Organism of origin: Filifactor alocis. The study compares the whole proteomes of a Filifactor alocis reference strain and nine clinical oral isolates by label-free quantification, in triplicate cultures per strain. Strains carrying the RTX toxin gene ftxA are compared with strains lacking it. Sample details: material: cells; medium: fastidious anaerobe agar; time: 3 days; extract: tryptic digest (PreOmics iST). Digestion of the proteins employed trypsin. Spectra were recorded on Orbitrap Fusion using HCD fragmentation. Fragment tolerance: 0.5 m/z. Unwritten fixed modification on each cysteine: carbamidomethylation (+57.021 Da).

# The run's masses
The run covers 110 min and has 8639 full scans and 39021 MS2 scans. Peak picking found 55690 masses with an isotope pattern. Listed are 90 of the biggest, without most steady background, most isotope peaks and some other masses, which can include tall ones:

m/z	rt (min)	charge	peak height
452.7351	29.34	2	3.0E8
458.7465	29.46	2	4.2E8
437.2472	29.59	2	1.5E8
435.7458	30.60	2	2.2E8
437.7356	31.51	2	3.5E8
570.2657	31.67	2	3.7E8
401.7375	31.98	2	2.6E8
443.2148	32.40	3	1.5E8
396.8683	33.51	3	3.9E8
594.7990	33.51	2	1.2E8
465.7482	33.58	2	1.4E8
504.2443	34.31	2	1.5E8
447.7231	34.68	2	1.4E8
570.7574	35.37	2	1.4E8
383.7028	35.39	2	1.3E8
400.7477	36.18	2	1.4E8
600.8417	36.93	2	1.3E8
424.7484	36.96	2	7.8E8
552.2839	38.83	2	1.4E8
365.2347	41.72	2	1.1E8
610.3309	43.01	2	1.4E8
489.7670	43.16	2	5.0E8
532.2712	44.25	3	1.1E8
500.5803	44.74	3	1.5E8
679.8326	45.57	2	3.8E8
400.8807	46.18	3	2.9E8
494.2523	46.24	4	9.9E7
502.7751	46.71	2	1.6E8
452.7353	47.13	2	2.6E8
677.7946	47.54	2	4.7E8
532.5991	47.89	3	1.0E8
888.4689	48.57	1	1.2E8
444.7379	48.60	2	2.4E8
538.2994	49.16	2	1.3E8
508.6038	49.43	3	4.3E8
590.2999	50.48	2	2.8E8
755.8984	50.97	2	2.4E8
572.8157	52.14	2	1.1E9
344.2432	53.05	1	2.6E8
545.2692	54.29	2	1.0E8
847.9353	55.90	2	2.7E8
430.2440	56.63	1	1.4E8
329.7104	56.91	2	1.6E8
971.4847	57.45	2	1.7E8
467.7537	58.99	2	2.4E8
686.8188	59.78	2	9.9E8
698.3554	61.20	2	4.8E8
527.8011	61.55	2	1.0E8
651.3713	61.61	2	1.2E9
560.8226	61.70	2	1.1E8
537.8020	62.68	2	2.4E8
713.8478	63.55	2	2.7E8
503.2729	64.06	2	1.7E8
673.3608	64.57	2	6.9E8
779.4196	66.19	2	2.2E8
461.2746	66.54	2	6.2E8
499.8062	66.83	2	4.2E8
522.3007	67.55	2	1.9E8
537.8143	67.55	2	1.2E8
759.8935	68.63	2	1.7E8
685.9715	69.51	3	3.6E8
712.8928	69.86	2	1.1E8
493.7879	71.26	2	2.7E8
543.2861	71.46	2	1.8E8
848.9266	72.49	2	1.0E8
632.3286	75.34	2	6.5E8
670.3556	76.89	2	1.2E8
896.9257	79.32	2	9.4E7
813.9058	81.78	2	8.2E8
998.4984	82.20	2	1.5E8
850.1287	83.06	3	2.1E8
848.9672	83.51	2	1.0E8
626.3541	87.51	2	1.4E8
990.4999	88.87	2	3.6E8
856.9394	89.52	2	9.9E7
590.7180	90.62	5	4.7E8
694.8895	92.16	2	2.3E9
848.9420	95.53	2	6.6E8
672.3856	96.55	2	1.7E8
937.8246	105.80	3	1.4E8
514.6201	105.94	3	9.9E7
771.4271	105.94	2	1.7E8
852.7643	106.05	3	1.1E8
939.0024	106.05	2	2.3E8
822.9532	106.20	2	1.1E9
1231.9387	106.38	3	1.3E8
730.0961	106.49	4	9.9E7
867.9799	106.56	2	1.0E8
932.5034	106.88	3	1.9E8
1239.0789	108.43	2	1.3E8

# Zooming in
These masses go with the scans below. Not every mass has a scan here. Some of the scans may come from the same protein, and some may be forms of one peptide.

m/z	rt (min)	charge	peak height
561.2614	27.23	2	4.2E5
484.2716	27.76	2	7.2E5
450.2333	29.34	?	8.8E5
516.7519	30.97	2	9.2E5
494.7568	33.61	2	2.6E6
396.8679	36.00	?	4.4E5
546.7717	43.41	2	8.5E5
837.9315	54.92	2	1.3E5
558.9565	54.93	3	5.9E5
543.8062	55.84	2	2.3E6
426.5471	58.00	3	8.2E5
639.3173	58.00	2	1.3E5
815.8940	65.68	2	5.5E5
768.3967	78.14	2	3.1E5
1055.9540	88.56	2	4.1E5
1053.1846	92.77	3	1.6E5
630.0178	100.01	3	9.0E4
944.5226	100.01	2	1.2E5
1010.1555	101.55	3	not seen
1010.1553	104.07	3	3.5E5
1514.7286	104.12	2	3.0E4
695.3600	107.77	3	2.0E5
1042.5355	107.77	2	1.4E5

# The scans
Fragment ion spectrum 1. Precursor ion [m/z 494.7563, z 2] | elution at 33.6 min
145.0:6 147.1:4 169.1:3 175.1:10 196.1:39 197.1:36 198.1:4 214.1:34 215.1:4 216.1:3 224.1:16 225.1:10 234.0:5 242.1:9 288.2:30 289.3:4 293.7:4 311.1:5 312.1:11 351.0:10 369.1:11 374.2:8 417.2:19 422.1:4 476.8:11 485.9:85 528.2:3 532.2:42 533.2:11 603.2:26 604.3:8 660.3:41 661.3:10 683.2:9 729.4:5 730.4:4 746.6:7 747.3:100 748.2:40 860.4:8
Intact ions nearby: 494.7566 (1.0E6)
Proposed sequence: QLSGADEIR
Certainty: 99%
Protein: Glutaminase (glsA, D6GSL0)
What each peak is: 175.1 y1+ | 288.2 y2+ | 417.2 y3+ | 532.2 y4+ | 603.2 y5+ | 660.3 y6+ | 747.3 y7+ | 374.2 y7++ | 860.4 y8+ | 242.1 b2+ | 729.4 y7-H2O+ | 224.1 b2-H2O+ | 311.1 b3-H2O+ | 312.1 b3-NH3+ | 369.1 b4-NH3+ | 683.2 b7-H2O+ | 214.1 a2+ | 485.9 prec-H2O++ | 533.2 y4+ isotope | 604.3 y5+ isotope | 661.3 y6+ isotope | 748.2 y7+ isotope

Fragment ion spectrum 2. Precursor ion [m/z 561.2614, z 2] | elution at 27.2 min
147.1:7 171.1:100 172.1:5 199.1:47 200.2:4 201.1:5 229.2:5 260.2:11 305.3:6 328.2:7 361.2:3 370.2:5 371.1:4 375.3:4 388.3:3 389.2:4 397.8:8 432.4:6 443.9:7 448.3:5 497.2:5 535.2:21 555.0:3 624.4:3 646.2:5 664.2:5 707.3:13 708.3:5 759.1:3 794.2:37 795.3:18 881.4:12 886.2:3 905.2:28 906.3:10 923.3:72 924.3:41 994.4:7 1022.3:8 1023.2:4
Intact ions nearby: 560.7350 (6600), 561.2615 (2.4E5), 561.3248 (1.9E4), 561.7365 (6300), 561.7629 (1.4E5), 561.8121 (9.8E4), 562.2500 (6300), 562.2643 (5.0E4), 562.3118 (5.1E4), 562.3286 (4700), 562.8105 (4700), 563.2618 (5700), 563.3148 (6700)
Proposed sequence: VVESGDCDIK
Certainty: 99%
Protein: Glutaminase (glsA, D6GSL0)
What each peak is: 147.1 y1+ | 260.2 y2+ | 375.3 y3+ | 535.2 y4+ | 707.3 y6+ | 794.2 y7+ | 397.8 y7++ | 923.3 y8+ | 1022.3 y9+ | 199.1 b2+ | 328.2 b3+ | 905.2 y8-H2O+ | 171.1 a2+ | 708.3 y6+ isotope | 795.3 y7+ isotope | 924.3 y8+ isotope | 1023.2 y9+ isotope

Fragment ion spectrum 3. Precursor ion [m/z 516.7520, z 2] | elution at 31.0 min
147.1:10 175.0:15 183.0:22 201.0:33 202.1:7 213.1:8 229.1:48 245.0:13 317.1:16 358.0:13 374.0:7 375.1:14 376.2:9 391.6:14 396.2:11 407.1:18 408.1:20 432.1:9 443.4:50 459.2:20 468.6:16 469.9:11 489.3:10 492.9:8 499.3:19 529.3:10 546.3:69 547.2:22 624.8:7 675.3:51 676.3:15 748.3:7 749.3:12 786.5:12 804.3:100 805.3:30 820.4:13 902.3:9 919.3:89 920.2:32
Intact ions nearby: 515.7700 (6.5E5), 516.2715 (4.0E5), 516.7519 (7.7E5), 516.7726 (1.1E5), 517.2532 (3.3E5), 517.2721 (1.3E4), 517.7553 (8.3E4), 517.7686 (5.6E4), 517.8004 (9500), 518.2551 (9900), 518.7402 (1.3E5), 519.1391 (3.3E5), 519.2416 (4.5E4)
Proposed sequence: LDEEGNSLR
Certainty: 99%
Protein: Glutaminase (glsA, D6GSL0)
What each peak is: 175.0 y1+ | 375.1 y3+ | 489.3 y4+ | 245.0 y4++ | 546.3 y5+ | 675.3 y6+ | 804.3 y7+ | 919.3 y8+ | 229.1 b2+ | 358.0 b3+ | 902.3 y8-NH3+ | 201.0 a2+ | 459.2 a4+ | 547.2 y5+ isotope | 676.3 y6+ isotope | 805.3 y7+ isotope | 920.2 y8+ isotope

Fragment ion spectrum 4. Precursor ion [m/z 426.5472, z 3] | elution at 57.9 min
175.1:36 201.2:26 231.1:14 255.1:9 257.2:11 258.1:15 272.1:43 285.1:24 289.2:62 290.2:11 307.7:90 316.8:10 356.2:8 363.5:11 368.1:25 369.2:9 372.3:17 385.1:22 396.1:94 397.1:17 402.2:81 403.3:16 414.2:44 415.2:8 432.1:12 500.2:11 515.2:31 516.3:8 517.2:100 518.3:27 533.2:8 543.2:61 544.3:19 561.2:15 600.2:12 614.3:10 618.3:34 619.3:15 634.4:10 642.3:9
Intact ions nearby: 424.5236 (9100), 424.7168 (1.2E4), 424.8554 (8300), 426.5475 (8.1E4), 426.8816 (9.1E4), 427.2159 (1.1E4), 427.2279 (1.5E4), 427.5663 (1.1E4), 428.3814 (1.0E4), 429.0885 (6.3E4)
Proposed sequence: EFHFVTDINR
Certainty: 98%
Protein: Glutaminase (glsA, D6GSL0)
What each peak is: 175.1 y1+ | 289.2 y2+ | 402.2 y3+ | 517.2 y4+ | 618.3 y5+ | 414.2 b3+ | 561.2 b4+ | 500.2 y4-NH3+ | 642.3 b5-H2O+ | 372.3 b6-H2O++ | 533.2 a4+ | 403.3 y3+ isotope | 415.2 b3+ isotope | 518.3 y4+ isotope | 619.3 y5+ isotope

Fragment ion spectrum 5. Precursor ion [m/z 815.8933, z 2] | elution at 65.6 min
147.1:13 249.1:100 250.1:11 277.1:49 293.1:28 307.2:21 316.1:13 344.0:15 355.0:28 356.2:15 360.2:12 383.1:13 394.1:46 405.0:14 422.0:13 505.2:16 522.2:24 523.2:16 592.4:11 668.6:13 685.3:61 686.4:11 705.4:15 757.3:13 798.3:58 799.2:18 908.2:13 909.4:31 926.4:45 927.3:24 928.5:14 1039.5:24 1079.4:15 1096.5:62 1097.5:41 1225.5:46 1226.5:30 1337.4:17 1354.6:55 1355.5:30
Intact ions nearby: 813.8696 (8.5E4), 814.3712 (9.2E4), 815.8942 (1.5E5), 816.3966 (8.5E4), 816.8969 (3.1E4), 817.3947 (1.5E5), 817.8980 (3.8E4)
Proposed sequence: LYEEGLQLYQSCK
Certainty: 99%
Protein: Exodeoxyribonuclease 7 small subunit (xseB, D6GSF4)
What each peak is: 147.1 y1+ | 307.2 y2+ | 394.1 y3+ | 522.2 y4+ | 685.3 y5+ | 798.3 y6+ | 926.4 y7+ | 1039.5 y8+ | 1096.5 y9+ | 1225.5 y10+ | 1354.6 y11+ | 277.1 b2+ | 705.4 b6+ | 505.2 y4-NH3+ | 909.4 y7-NH3+ | 1079.4 y9-NH3+ | 249.1 a2+ | 686.4 y5+ isotope | 799.2 y6+ isotope | 927.3 y7+ isotope | 1097.5 y9+ isotope | 1226.5 y10+ isotope | 1355.5 y11+ isotope

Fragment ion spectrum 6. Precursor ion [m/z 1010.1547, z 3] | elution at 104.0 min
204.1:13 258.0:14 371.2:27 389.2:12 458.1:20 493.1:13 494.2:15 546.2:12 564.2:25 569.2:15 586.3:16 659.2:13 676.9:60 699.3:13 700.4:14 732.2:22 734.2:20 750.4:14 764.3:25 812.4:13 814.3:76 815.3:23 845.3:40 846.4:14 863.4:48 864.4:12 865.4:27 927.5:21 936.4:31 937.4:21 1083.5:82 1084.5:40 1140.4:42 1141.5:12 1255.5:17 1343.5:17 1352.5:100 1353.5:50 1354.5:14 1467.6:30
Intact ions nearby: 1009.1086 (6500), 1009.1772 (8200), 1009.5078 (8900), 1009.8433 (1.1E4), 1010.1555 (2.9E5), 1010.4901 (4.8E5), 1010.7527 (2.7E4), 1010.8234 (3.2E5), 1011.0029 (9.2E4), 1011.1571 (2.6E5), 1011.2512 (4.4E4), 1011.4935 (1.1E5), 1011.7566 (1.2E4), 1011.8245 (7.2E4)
Proposed sequence: EGEVATYLPCLSQIDPDGFATSIATTSGK
Certainty: 99%
Protein: Glutaminase (glsA, D6GSL0)
What each peak is: 204.1 y2+ | 493.1 y5+ | 564.2 y6+ | 764.3 y8+ | 865.4 y9+ | 936.4 y10+ | 1083.5 y11+ | 1140.4 y12+ | 1255.5 y13+ | 1352.5 y14+ | 676.9 y14++ | 1467.6 y15+ | 734.2 y15++ | 863.4 b8+ | 546.2 y6-H2O+ | 569.2 b6-H2O+ | 732.2 b7-H2O+ | 845.3 b8-H2O+ | 458.1 a5+ | 846.4 b8-H2O+ isotope | 864.4 b8+ isotope | 937.4 y10+ isotope | 1084.5 y11+ isotope | 1141.5 y12+ isotope | 1353.5 y14+ isotope

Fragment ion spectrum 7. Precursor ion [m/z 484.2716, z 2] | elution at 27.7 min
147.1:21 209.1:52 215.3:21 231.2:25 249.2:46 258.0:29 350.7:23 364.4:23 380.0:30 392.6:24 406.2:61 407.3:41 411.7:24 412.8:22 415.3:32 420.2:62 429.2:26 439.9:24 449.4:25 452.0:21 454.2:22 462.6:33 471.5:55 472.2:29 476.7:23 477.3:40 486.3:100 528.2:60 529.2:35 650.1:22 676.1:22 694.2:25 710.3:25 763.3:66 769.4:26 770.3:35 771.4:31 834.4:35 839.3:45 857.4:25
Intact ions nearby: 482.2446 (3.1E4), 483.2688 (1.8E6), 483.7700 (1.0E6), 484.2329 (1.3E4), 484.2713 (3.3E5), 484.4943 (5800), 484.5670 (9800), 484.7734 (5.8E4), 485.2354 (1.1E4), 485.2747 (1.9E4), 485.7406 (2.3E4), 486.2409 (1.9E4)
Proposed sequence: no reliable match

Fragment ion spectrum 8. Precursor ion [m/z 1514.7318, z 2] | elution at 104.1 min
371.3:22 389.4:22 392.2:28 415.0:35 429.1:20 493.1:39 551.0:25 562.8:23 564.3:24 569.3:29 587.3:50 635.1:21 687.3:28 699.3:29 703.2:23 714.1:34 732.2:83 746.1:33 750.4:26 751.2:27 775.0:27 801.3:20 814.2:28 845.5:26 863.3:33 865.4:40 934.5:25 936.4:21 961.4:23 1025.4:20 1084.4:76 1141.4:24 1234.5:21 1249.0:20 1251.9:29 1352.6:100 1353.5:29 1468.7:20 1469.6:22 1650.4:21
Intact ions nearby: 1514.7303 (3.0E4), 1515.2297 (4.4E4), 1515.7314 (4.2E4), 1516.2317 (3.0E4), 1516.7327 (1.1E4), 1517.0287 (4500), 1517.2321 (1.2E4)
Same neutral mass as scan 6, at another charge and at about the same time. Recurring here: that scan's b8+, y5+, y6+, y9+, y10+ and y14+.
Proposed sequence: EGEVATYLPCLSQIDPDGFATSIATTSGK
Certainty: 90%
Protein: Glutaminase (glsA, D6GSL0)
What each peak is: 392.2 y4+ | 493.1 y5+ | 564.3 y6+ | 865.4 y9+ | 936.4 y10+ | 1352.6 y14+ | 415.0 b4+ | 587.3 b6+ | 750.4 b7+ | 863.3 b8+ | 569.3 b6-H2O+ | 732.2 b7-H2O+ | 1353.5 y14+ isotope

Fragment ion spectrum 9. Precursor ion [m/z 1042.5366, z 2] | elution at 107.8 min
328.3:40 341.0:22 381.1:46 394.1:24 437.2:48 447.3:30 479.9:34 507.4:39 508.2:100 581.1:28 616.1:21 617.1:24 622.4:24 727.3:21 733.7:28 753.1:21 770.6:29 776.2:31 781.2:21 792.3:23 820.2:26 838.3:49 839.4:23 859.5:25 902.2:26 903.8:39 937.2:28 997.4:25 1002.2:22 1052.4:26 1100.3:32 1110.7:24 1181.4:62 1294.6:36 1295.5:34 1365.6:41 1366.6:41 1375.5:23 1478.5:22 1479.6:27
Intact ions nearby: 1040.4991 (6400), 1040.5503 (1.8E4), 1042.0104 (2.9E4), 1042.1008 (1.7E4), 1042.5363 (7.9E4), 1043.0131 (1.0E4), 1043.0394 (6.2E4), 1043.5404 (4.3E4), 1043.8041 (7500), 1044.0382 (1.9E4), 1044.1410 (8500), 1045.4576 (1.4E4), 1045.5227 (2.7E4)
Proposed sequence: VIDFMIALEDVGAETVFSK
Certainty: 99%
Protein: Glutaminase (glsA, D6GSL0)
What each peak is: 381.1 y3+ | 479.9 y4+ | 581.1 y5+ | 781.2 y7+ | 838.3 y8+ | 937.2 y9+ | 1052.4 y10+ | 1181.4 y11+ | 1294.6 y12+ | 1365.6 y13+ | 1478.5 y14+ | 328.3 b3+ | 820.2 y8-H2O+ | 839.4 y8+ isotope | 1295.5 y12+ isotope | 1366.6 y13+ isotope

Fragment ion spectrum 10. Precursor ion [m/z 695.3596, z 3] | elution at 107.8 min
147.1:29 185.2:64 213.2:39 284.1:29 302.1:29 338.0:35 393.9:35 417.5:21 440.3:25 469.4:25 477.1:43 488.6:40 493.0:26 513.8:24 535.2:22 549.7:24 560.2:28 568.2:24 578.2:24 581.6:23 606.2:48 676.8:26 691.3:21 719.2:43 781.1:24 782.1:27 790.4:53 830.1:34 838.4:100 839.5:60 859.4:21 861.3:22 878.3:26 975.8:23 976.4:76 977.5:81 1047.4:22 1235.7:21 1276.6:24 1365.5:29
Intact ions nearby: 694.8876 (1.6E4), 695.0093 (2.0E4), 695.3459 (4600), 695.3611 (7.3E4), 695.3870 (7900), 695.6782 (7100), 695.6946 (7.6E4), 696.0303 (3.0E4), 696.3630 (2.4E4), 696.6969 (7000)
Proposed sequence: VIDFMIALEDVGAETVFSK
Certainty: 99%
Protein: Glutaminase (glsA, D6GSL0)
What each peak is: 147.1 y1+ | 838.4 y8+ | 469.4 y9++ | 1365.5 y13+ | 213.2 b2+ | 606.2 b5+ | 719.2 b6+ | 790.4 b7+ | 1276.6 y12-H2O+ | 185.2 a2+ | 578.2 a5+ | 691.3 a6+ | 839.5 y8+ isotope

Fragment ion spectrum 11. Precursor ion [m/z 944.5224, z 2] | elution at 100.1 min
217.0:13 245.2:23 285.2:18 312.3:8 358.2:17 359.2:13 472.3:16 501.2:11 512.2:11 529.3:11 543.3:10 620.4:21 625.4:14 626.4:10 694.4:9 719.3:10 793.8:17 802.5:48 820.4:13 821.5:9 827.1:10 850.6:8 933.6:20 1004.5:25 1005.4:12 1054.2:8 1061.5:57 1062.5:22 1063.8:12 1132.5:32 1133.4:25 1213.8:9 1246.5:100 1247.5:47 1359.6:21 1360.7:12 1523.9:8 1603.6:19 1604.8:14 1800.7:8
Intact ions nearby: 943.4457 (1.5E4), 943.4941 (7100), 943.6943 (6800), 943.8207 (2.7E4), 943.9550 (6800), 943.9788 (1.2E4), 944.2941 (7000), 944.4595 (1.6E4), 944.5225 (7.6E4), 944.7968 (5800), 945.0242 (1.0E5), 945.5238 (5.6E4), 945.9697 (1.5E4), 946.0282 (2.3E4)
Proposed sequence: VANPFINAGALTVCSLLK
Certainty: 99%
Protein: Glutaminase (glsA, D6GSL0)
What each peak is: 620.4 y5+ | 719.3 y6+ | 820.4 y7+ | 933.6 y8+ | 1004.5 y9+ | 1061.5 y10+ | 1132.5 y11+ | 1246.5 y12+ | 1359.6 y13+ | 1603.6 y15+ | 802.5 y15++ | 285.2 b3+ | 529.3 b5+ | 827.1 b8+ | 850.6 y16-H2O++ | 512.2 b5-NH3+ | 625.4 b6-NH3+ | 501.2 a5+ | 1005.4 y9+ isotope | 1062.5 y10+ isotope | 1133.4 y11+ isotope | 1247.5 y12+ isotope | 1360.7 y13+ isotope | 1604.8 y15+ isotope

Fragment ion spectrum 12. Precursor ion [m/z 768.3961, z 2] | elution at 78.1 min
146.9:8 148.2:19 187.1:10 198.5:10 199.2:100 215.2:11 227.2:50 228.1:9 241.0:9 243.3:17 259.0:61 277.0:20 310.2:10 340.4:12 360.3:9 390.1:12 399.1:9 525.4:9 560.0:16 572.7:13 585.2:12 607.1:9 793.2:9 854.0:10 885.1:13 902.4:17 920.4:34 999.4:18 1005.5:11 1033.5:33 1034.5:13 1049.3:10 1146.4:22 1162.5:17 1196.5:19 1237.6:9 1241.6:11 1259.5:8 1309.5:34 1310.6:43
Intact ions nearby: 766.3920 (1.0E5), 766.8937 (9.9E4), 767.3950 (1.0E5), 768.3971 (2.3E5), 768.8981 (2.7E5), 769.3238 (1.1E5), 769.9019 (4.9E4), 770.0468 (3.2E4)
Proposed sequence: IILDGKEETFLEE
Certainty: 95%
Protein: Exodeoxyribonuclease 7 small subunit (xseB, D6GSF4)
What each peak is: 148.2 y1+ | 277.0 y2+ | 390.1 y3+ | 1196.5 y10+ | 1309.5 y11+ | 227.2 b2+ | 340.4 b3+ | 999.4 b9+ | 1146.4 b10+ | 1259.5 b11+ | 259.0 y2-H2O+ | 1241.6 b11-H2O+ | 199.2 a2+

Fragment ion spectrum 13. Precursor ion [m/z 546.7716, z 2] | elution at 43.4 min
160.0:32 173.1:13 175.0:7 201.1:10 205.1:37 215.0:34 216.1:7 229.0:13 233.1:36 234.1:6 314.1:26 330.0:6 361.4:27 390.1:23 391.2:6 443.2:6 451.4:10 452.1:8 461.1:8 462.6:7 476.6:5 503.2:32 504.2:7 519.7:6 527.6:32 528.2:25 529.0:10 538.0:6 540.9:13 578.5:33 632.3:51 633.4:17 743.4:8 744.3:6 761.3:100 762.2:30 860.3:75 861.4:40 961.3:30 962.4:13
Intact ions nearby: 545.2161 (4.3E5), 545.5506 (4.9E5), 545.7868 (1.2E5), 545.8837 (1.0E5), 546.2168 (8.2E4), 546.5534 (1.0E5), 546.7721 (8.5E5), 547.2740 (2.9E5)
Proposed sequence: MTVEEISQR
Certainty: 99%
Protein: Glutaminase (glsA, D6GSL0)
What each peak is: 175.0 y1+ | 390.1 y3+ | 503.2 y4+ | 632.3 y5+ | 761.3 y6+ | 860.3 y7+ | 961.3 y8+ | 233.1 b2+ | 461.1 b4+ | 743.4 y6-H2O+ | 215.0 b2-H2O+ | 314.1 b3-H2O+ | 443.2 b4-H2O+ | 205.1 a2+ | 391.2 y3+ isotope | 504.2 y4+ isotope | 633.4 y5+ isotope | 762.2 y6+ isotope | 861.4 y7+ isotope | 962.4 y8+ isotope

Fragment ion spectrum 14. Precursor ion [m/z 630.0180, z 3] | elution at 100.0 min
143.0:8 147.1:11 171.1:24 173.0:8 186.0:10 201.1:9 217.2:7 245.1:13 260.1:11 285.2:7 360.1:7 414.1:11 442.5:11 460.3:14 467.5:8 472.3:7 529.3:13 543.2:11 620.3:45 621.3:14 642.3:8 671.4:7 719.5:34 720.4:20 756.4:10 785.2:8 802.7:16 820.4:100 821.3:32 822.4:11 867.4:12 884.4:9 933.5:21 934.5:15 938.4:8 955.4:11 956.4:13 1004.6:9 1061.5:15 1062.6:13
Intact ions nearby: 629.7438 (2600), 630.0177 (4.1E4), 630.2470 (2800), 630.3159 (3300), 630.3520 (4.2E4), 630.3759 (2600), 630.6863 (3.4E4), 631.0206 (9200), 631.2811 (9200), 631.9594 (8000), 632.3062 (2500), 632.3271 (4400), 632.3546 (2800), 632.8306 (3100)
Same neutral mass as scan 11, in a different charge state and at about the same time. Recurring here: that scan's b5+, y5+, y6+, y7+, y8+, y9+, y10+ and y15++.
Proposed sequence: VANPFINAGALTVCSLLK
Certainty: 99%
Protein: Glutaminase (glsA, D6GSL0)
What each peak is: 147.1 y1+ | 260.1 y2+ | 460.3 y4+ | 620.3 y5+ | 719.5 y6+ | 360.1 y6++ | 820.4 y7+ | 933.5 y8+ | 467.5 y8++ | 1004.6 y9+ | 1061.5 y10+ | 802.7 y15++ | 171.1 b2+ | 285.2 b3+ | 529.3 b5+ | 642.3 b6+ | 756.4 b7+ | 414.1 b8++ | 884.4 b9+ | 955.4 b10+ | 671.4 y13-H2O++ | 867.4 b9-NH3+ | 938.4 b10-NH3+ | 143.0 a2+ or b3++ | 621.3 y5+ isotope | 720.4 y6+ isotope | 821.3 y7+ isotope | 934.5 y8+ isotope

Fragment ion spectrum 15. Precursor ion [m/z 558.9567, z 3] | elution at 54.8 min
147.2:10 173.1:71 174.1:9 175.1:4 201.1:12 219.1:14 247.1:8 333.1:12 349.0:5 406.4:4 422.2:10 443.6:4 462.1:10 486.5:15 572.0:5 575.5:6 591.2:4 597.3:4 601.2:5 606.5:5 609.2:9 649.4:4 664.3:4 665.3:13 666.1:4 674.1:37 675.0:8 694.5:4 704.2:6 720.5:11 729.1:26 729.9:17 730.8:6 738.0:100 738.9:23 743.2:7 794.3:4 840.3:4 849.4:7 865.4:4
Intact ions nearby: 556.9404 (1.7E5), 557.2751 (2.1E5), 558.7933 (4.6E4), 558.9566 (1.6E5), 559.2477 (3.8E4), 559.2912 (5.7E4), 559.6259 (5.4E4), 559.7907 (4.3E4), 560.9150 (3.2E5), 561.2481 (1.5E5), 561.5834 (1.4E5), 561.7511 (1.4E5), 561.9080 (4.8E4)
Proposed sequence: SLQEERLDLEESVK
Certainty: 99%
Protein: Exodeoxyribonuclease 7 small subunit (xseB, D6GSF4)
What each peak is: 147.2 y1+ | 333.1 y3+ | 462.1 y4+ | 591.2 y5+ | 704.2 y6+ | 609.2 y10++ | 674.1 y11++ | 738.0 y12++ | 794.3 y13++ | 201.1 b2+ | 743.2 b6+ | 173.1 a2+ | 486.5 b8++ or y12-H2O+++ | 665.3 y11-NH3++ or y11-H2O++

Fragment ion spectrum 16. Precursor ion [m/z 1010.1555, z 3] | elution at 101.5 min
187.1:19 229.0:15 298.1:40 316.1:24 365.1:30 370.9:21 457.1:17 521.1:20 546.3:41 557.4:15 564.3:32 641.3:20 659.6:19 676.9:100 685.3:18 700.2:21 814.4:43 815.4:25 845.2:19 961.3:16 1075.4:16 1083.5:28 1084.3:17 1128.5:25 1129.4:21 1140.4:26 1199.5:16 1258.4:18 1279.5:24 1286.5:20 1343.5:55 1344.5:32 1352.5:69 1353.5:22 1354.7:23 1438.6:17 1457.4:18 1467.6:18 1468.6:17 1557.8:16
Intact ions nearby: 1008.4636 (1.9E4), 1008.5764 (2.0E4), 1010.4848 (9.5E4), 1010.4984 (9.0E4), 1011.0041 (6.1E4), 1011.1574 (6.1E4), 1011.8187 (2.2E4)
Same precursor as scan 6, but 2 min earlier. The peaks in common include scan 6's y6+, y14+, y14++ and y15+.
Proposed sequence: EGEVATYLPCLSQIDPDGFATSIATTSGK
Certainty: 90%
Protein: Glutaminase (glsA, D6GSL0)
What each peak is: 564.3 y6+ | 1352.5 y14+ | 676.9 y14++ | 1467.6 y15+ | 316.1 b3+ | 298.1 b3-H2O+ | 845.2 b8-H2O+ | 187.1 b2+ or y2-NH3+ | 1083.5 y11+ or y21++ | 1140.4 y12+ or y22++ | 1353.5 y14+ isotope | 1468.6 y15+ isotope

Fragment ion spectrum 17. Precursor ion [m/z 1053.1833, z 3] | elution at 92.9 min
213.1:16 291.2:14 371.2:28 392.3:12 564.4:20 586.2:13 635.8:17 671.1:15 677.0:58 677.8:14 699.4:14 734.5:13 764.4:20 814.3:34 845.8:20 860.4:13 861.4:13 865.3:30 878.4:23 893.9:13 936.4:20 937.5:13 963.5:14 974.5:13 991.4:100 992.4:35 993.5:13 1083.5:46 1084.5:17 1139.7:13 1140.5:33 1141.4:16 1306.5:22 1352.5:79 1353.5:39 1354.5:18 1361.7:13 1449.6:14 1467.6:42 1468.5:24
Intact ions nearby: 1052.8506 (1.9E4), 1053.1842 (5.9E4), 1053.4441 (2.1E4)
Proposed sequence: KEGEVATYLPCLSQIDPDGFATSIATTSGK picked at isotope +1
Certainty: 65%
Not ruled out: KEGEVATYLPCLSQ[+0.9840]IDPDGFATSIATTSGK (20%)
Deamidation and a 13C precursor both add about 1 Da.
Protein: Glutaminase (glsA, D6GSL0)
What each peak is (top candidate): 291.2 y3+ | 392.3 y4+ | 564.4 y6+ | 764.4 y8+ | 865.3 y9+ | 936.4 y10+ | 1140.5 y12+ | 1352.5 y14+ | 1467.6 y15+ | 734.5 y15++ | 1139.7 y22++ | 878.4 b8+ | 991.4 b9+ | 1361.7 b12+ | 860.4 b8-H2O+ | 861.4 b8-NH3+ | 974.5 b9-NH3+ | 893.9 b16-H2O++ | 586.2 a6+ | 963.5 a9+ | 677.0 y14++ or y7+ | 845.8 b15++ or y17-H2O++ | 1083.5 y11+ or y21++ | 937.5 y10+ isotope | 992.4 b9+ isotope | 1141.4 y12+ isotope | 1353.5 y14+ isotope | 1468.5 y15+ isotope

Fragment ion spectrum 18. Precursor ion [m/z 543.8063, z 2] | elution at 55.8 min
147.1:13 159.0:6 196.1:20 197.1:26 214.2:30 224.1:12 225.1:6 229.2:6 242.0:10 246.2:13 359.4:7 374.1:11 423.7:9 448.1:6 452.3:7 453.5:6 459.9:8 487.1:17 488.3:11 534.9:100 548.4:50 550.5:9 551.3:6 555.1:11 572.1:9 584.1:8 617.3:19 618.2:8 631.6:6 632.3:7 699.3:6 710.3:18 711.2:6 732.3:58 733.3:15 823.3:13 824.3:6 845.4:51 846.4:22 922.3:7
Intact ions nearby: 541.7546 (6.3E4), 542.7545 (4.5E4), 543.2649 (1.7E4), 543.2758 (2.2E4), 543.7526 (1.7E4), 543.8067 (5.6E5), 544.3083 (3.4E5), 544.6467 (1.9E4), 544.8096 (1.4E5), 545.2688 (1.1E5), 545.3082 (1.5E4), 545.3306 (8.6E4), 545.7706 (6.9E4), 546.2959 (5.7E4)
Proposed sequence: QIIDEEIVK
Certainty: 99%
Protein: Glutaminase (glsA, D6GSL0)
What each peak is: 147.1 y1+ | 246.2 y2+ | 359.4 y3+ | 617.3 y5+ | 732.3 y6+ | 845.4 y7+ | 423.7 y7++ | 242.0 b2+ | 229.2 y2-NH3+ | 224.1 b2-H2O+ | 452.3 b4-H2O+ | 710.3 b6-H2O+ | 823.3 b7-H2O+ | 922.3 b8-H2O+ | 214.2 a2+ | 534.9 prec-H2O++ | 618.2 y5+ isotope | 733.3 y6+ isotope | 846.4 y7+ isotope

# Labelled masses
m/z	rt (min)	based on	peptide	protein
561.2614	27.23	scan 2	VVESGDCDIK	glsA
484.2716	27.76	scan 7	no label	-
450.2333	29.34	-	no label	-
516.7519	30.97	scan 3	LDEEGNSLR	glsA
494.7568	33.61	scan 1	QLSGADEIR	glsA
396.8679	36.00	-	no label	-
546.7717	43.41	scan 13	MTVEEISQR	glsA
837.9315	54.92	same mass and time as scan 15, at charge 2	SLQEERLDLEESVK	xseB
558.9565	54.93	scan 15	SLQEERLDLEESVK	xseB
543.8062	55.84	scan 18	QIIDEEIVK	glsA
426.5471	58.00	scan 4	EFHFVTDINR	glsA
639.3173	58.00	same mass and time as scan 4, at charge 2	EFHFVTDINR	glsA
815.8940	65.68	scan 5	LYEEGLQLYQSCK	xseB
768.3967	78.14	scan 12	IILDGKEETFLEE	xseB
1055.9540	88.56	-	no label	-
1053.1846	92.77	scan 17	KEGEVATYLPCLSQIDPDGFATSIATTSGK picked at isotope +1 (uncertain)	glsA
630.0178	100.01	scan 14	VANPFINAGALTVCSLLK	glsA
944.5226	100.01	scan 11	VANPFINAGALTVCSLLK	glsA
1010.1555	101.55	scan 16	EGEVATYLPCLSQIDPDGFATSIATTSGK	glsA
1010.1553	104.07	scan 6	EGEVATYLPCLSQIDPDGFATSIATTSGK	glsA
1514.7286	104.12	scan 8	EGEVATYLPCLSQIDPDGFATSIATTSGK	glsA
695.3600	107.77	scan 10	VIDFMIALEDVGAETVFSK	glsA
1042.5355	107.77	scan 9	VIDFMIALEDVGAETVFSK	glsA

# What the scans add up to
- Scans 1, 2, 3, 4, 6, 8, 9, 10, 11, 13, 14, 16, 17 and 18: 10 peptides of Glutaminase (glsA, D6GSL0). These scans cover residues 5-13, 26-65, 74-92, 112-129, 146-154, 158-167, 224-232 and 283-291 of its 309 residues.
- Scans 5, 12 and 15: 3 peptides of Exodeoxyribonuclease 7 small subunit (xseB, D6GSF4). These scans cover residues 20-46 and 58-70 of its 70 residues.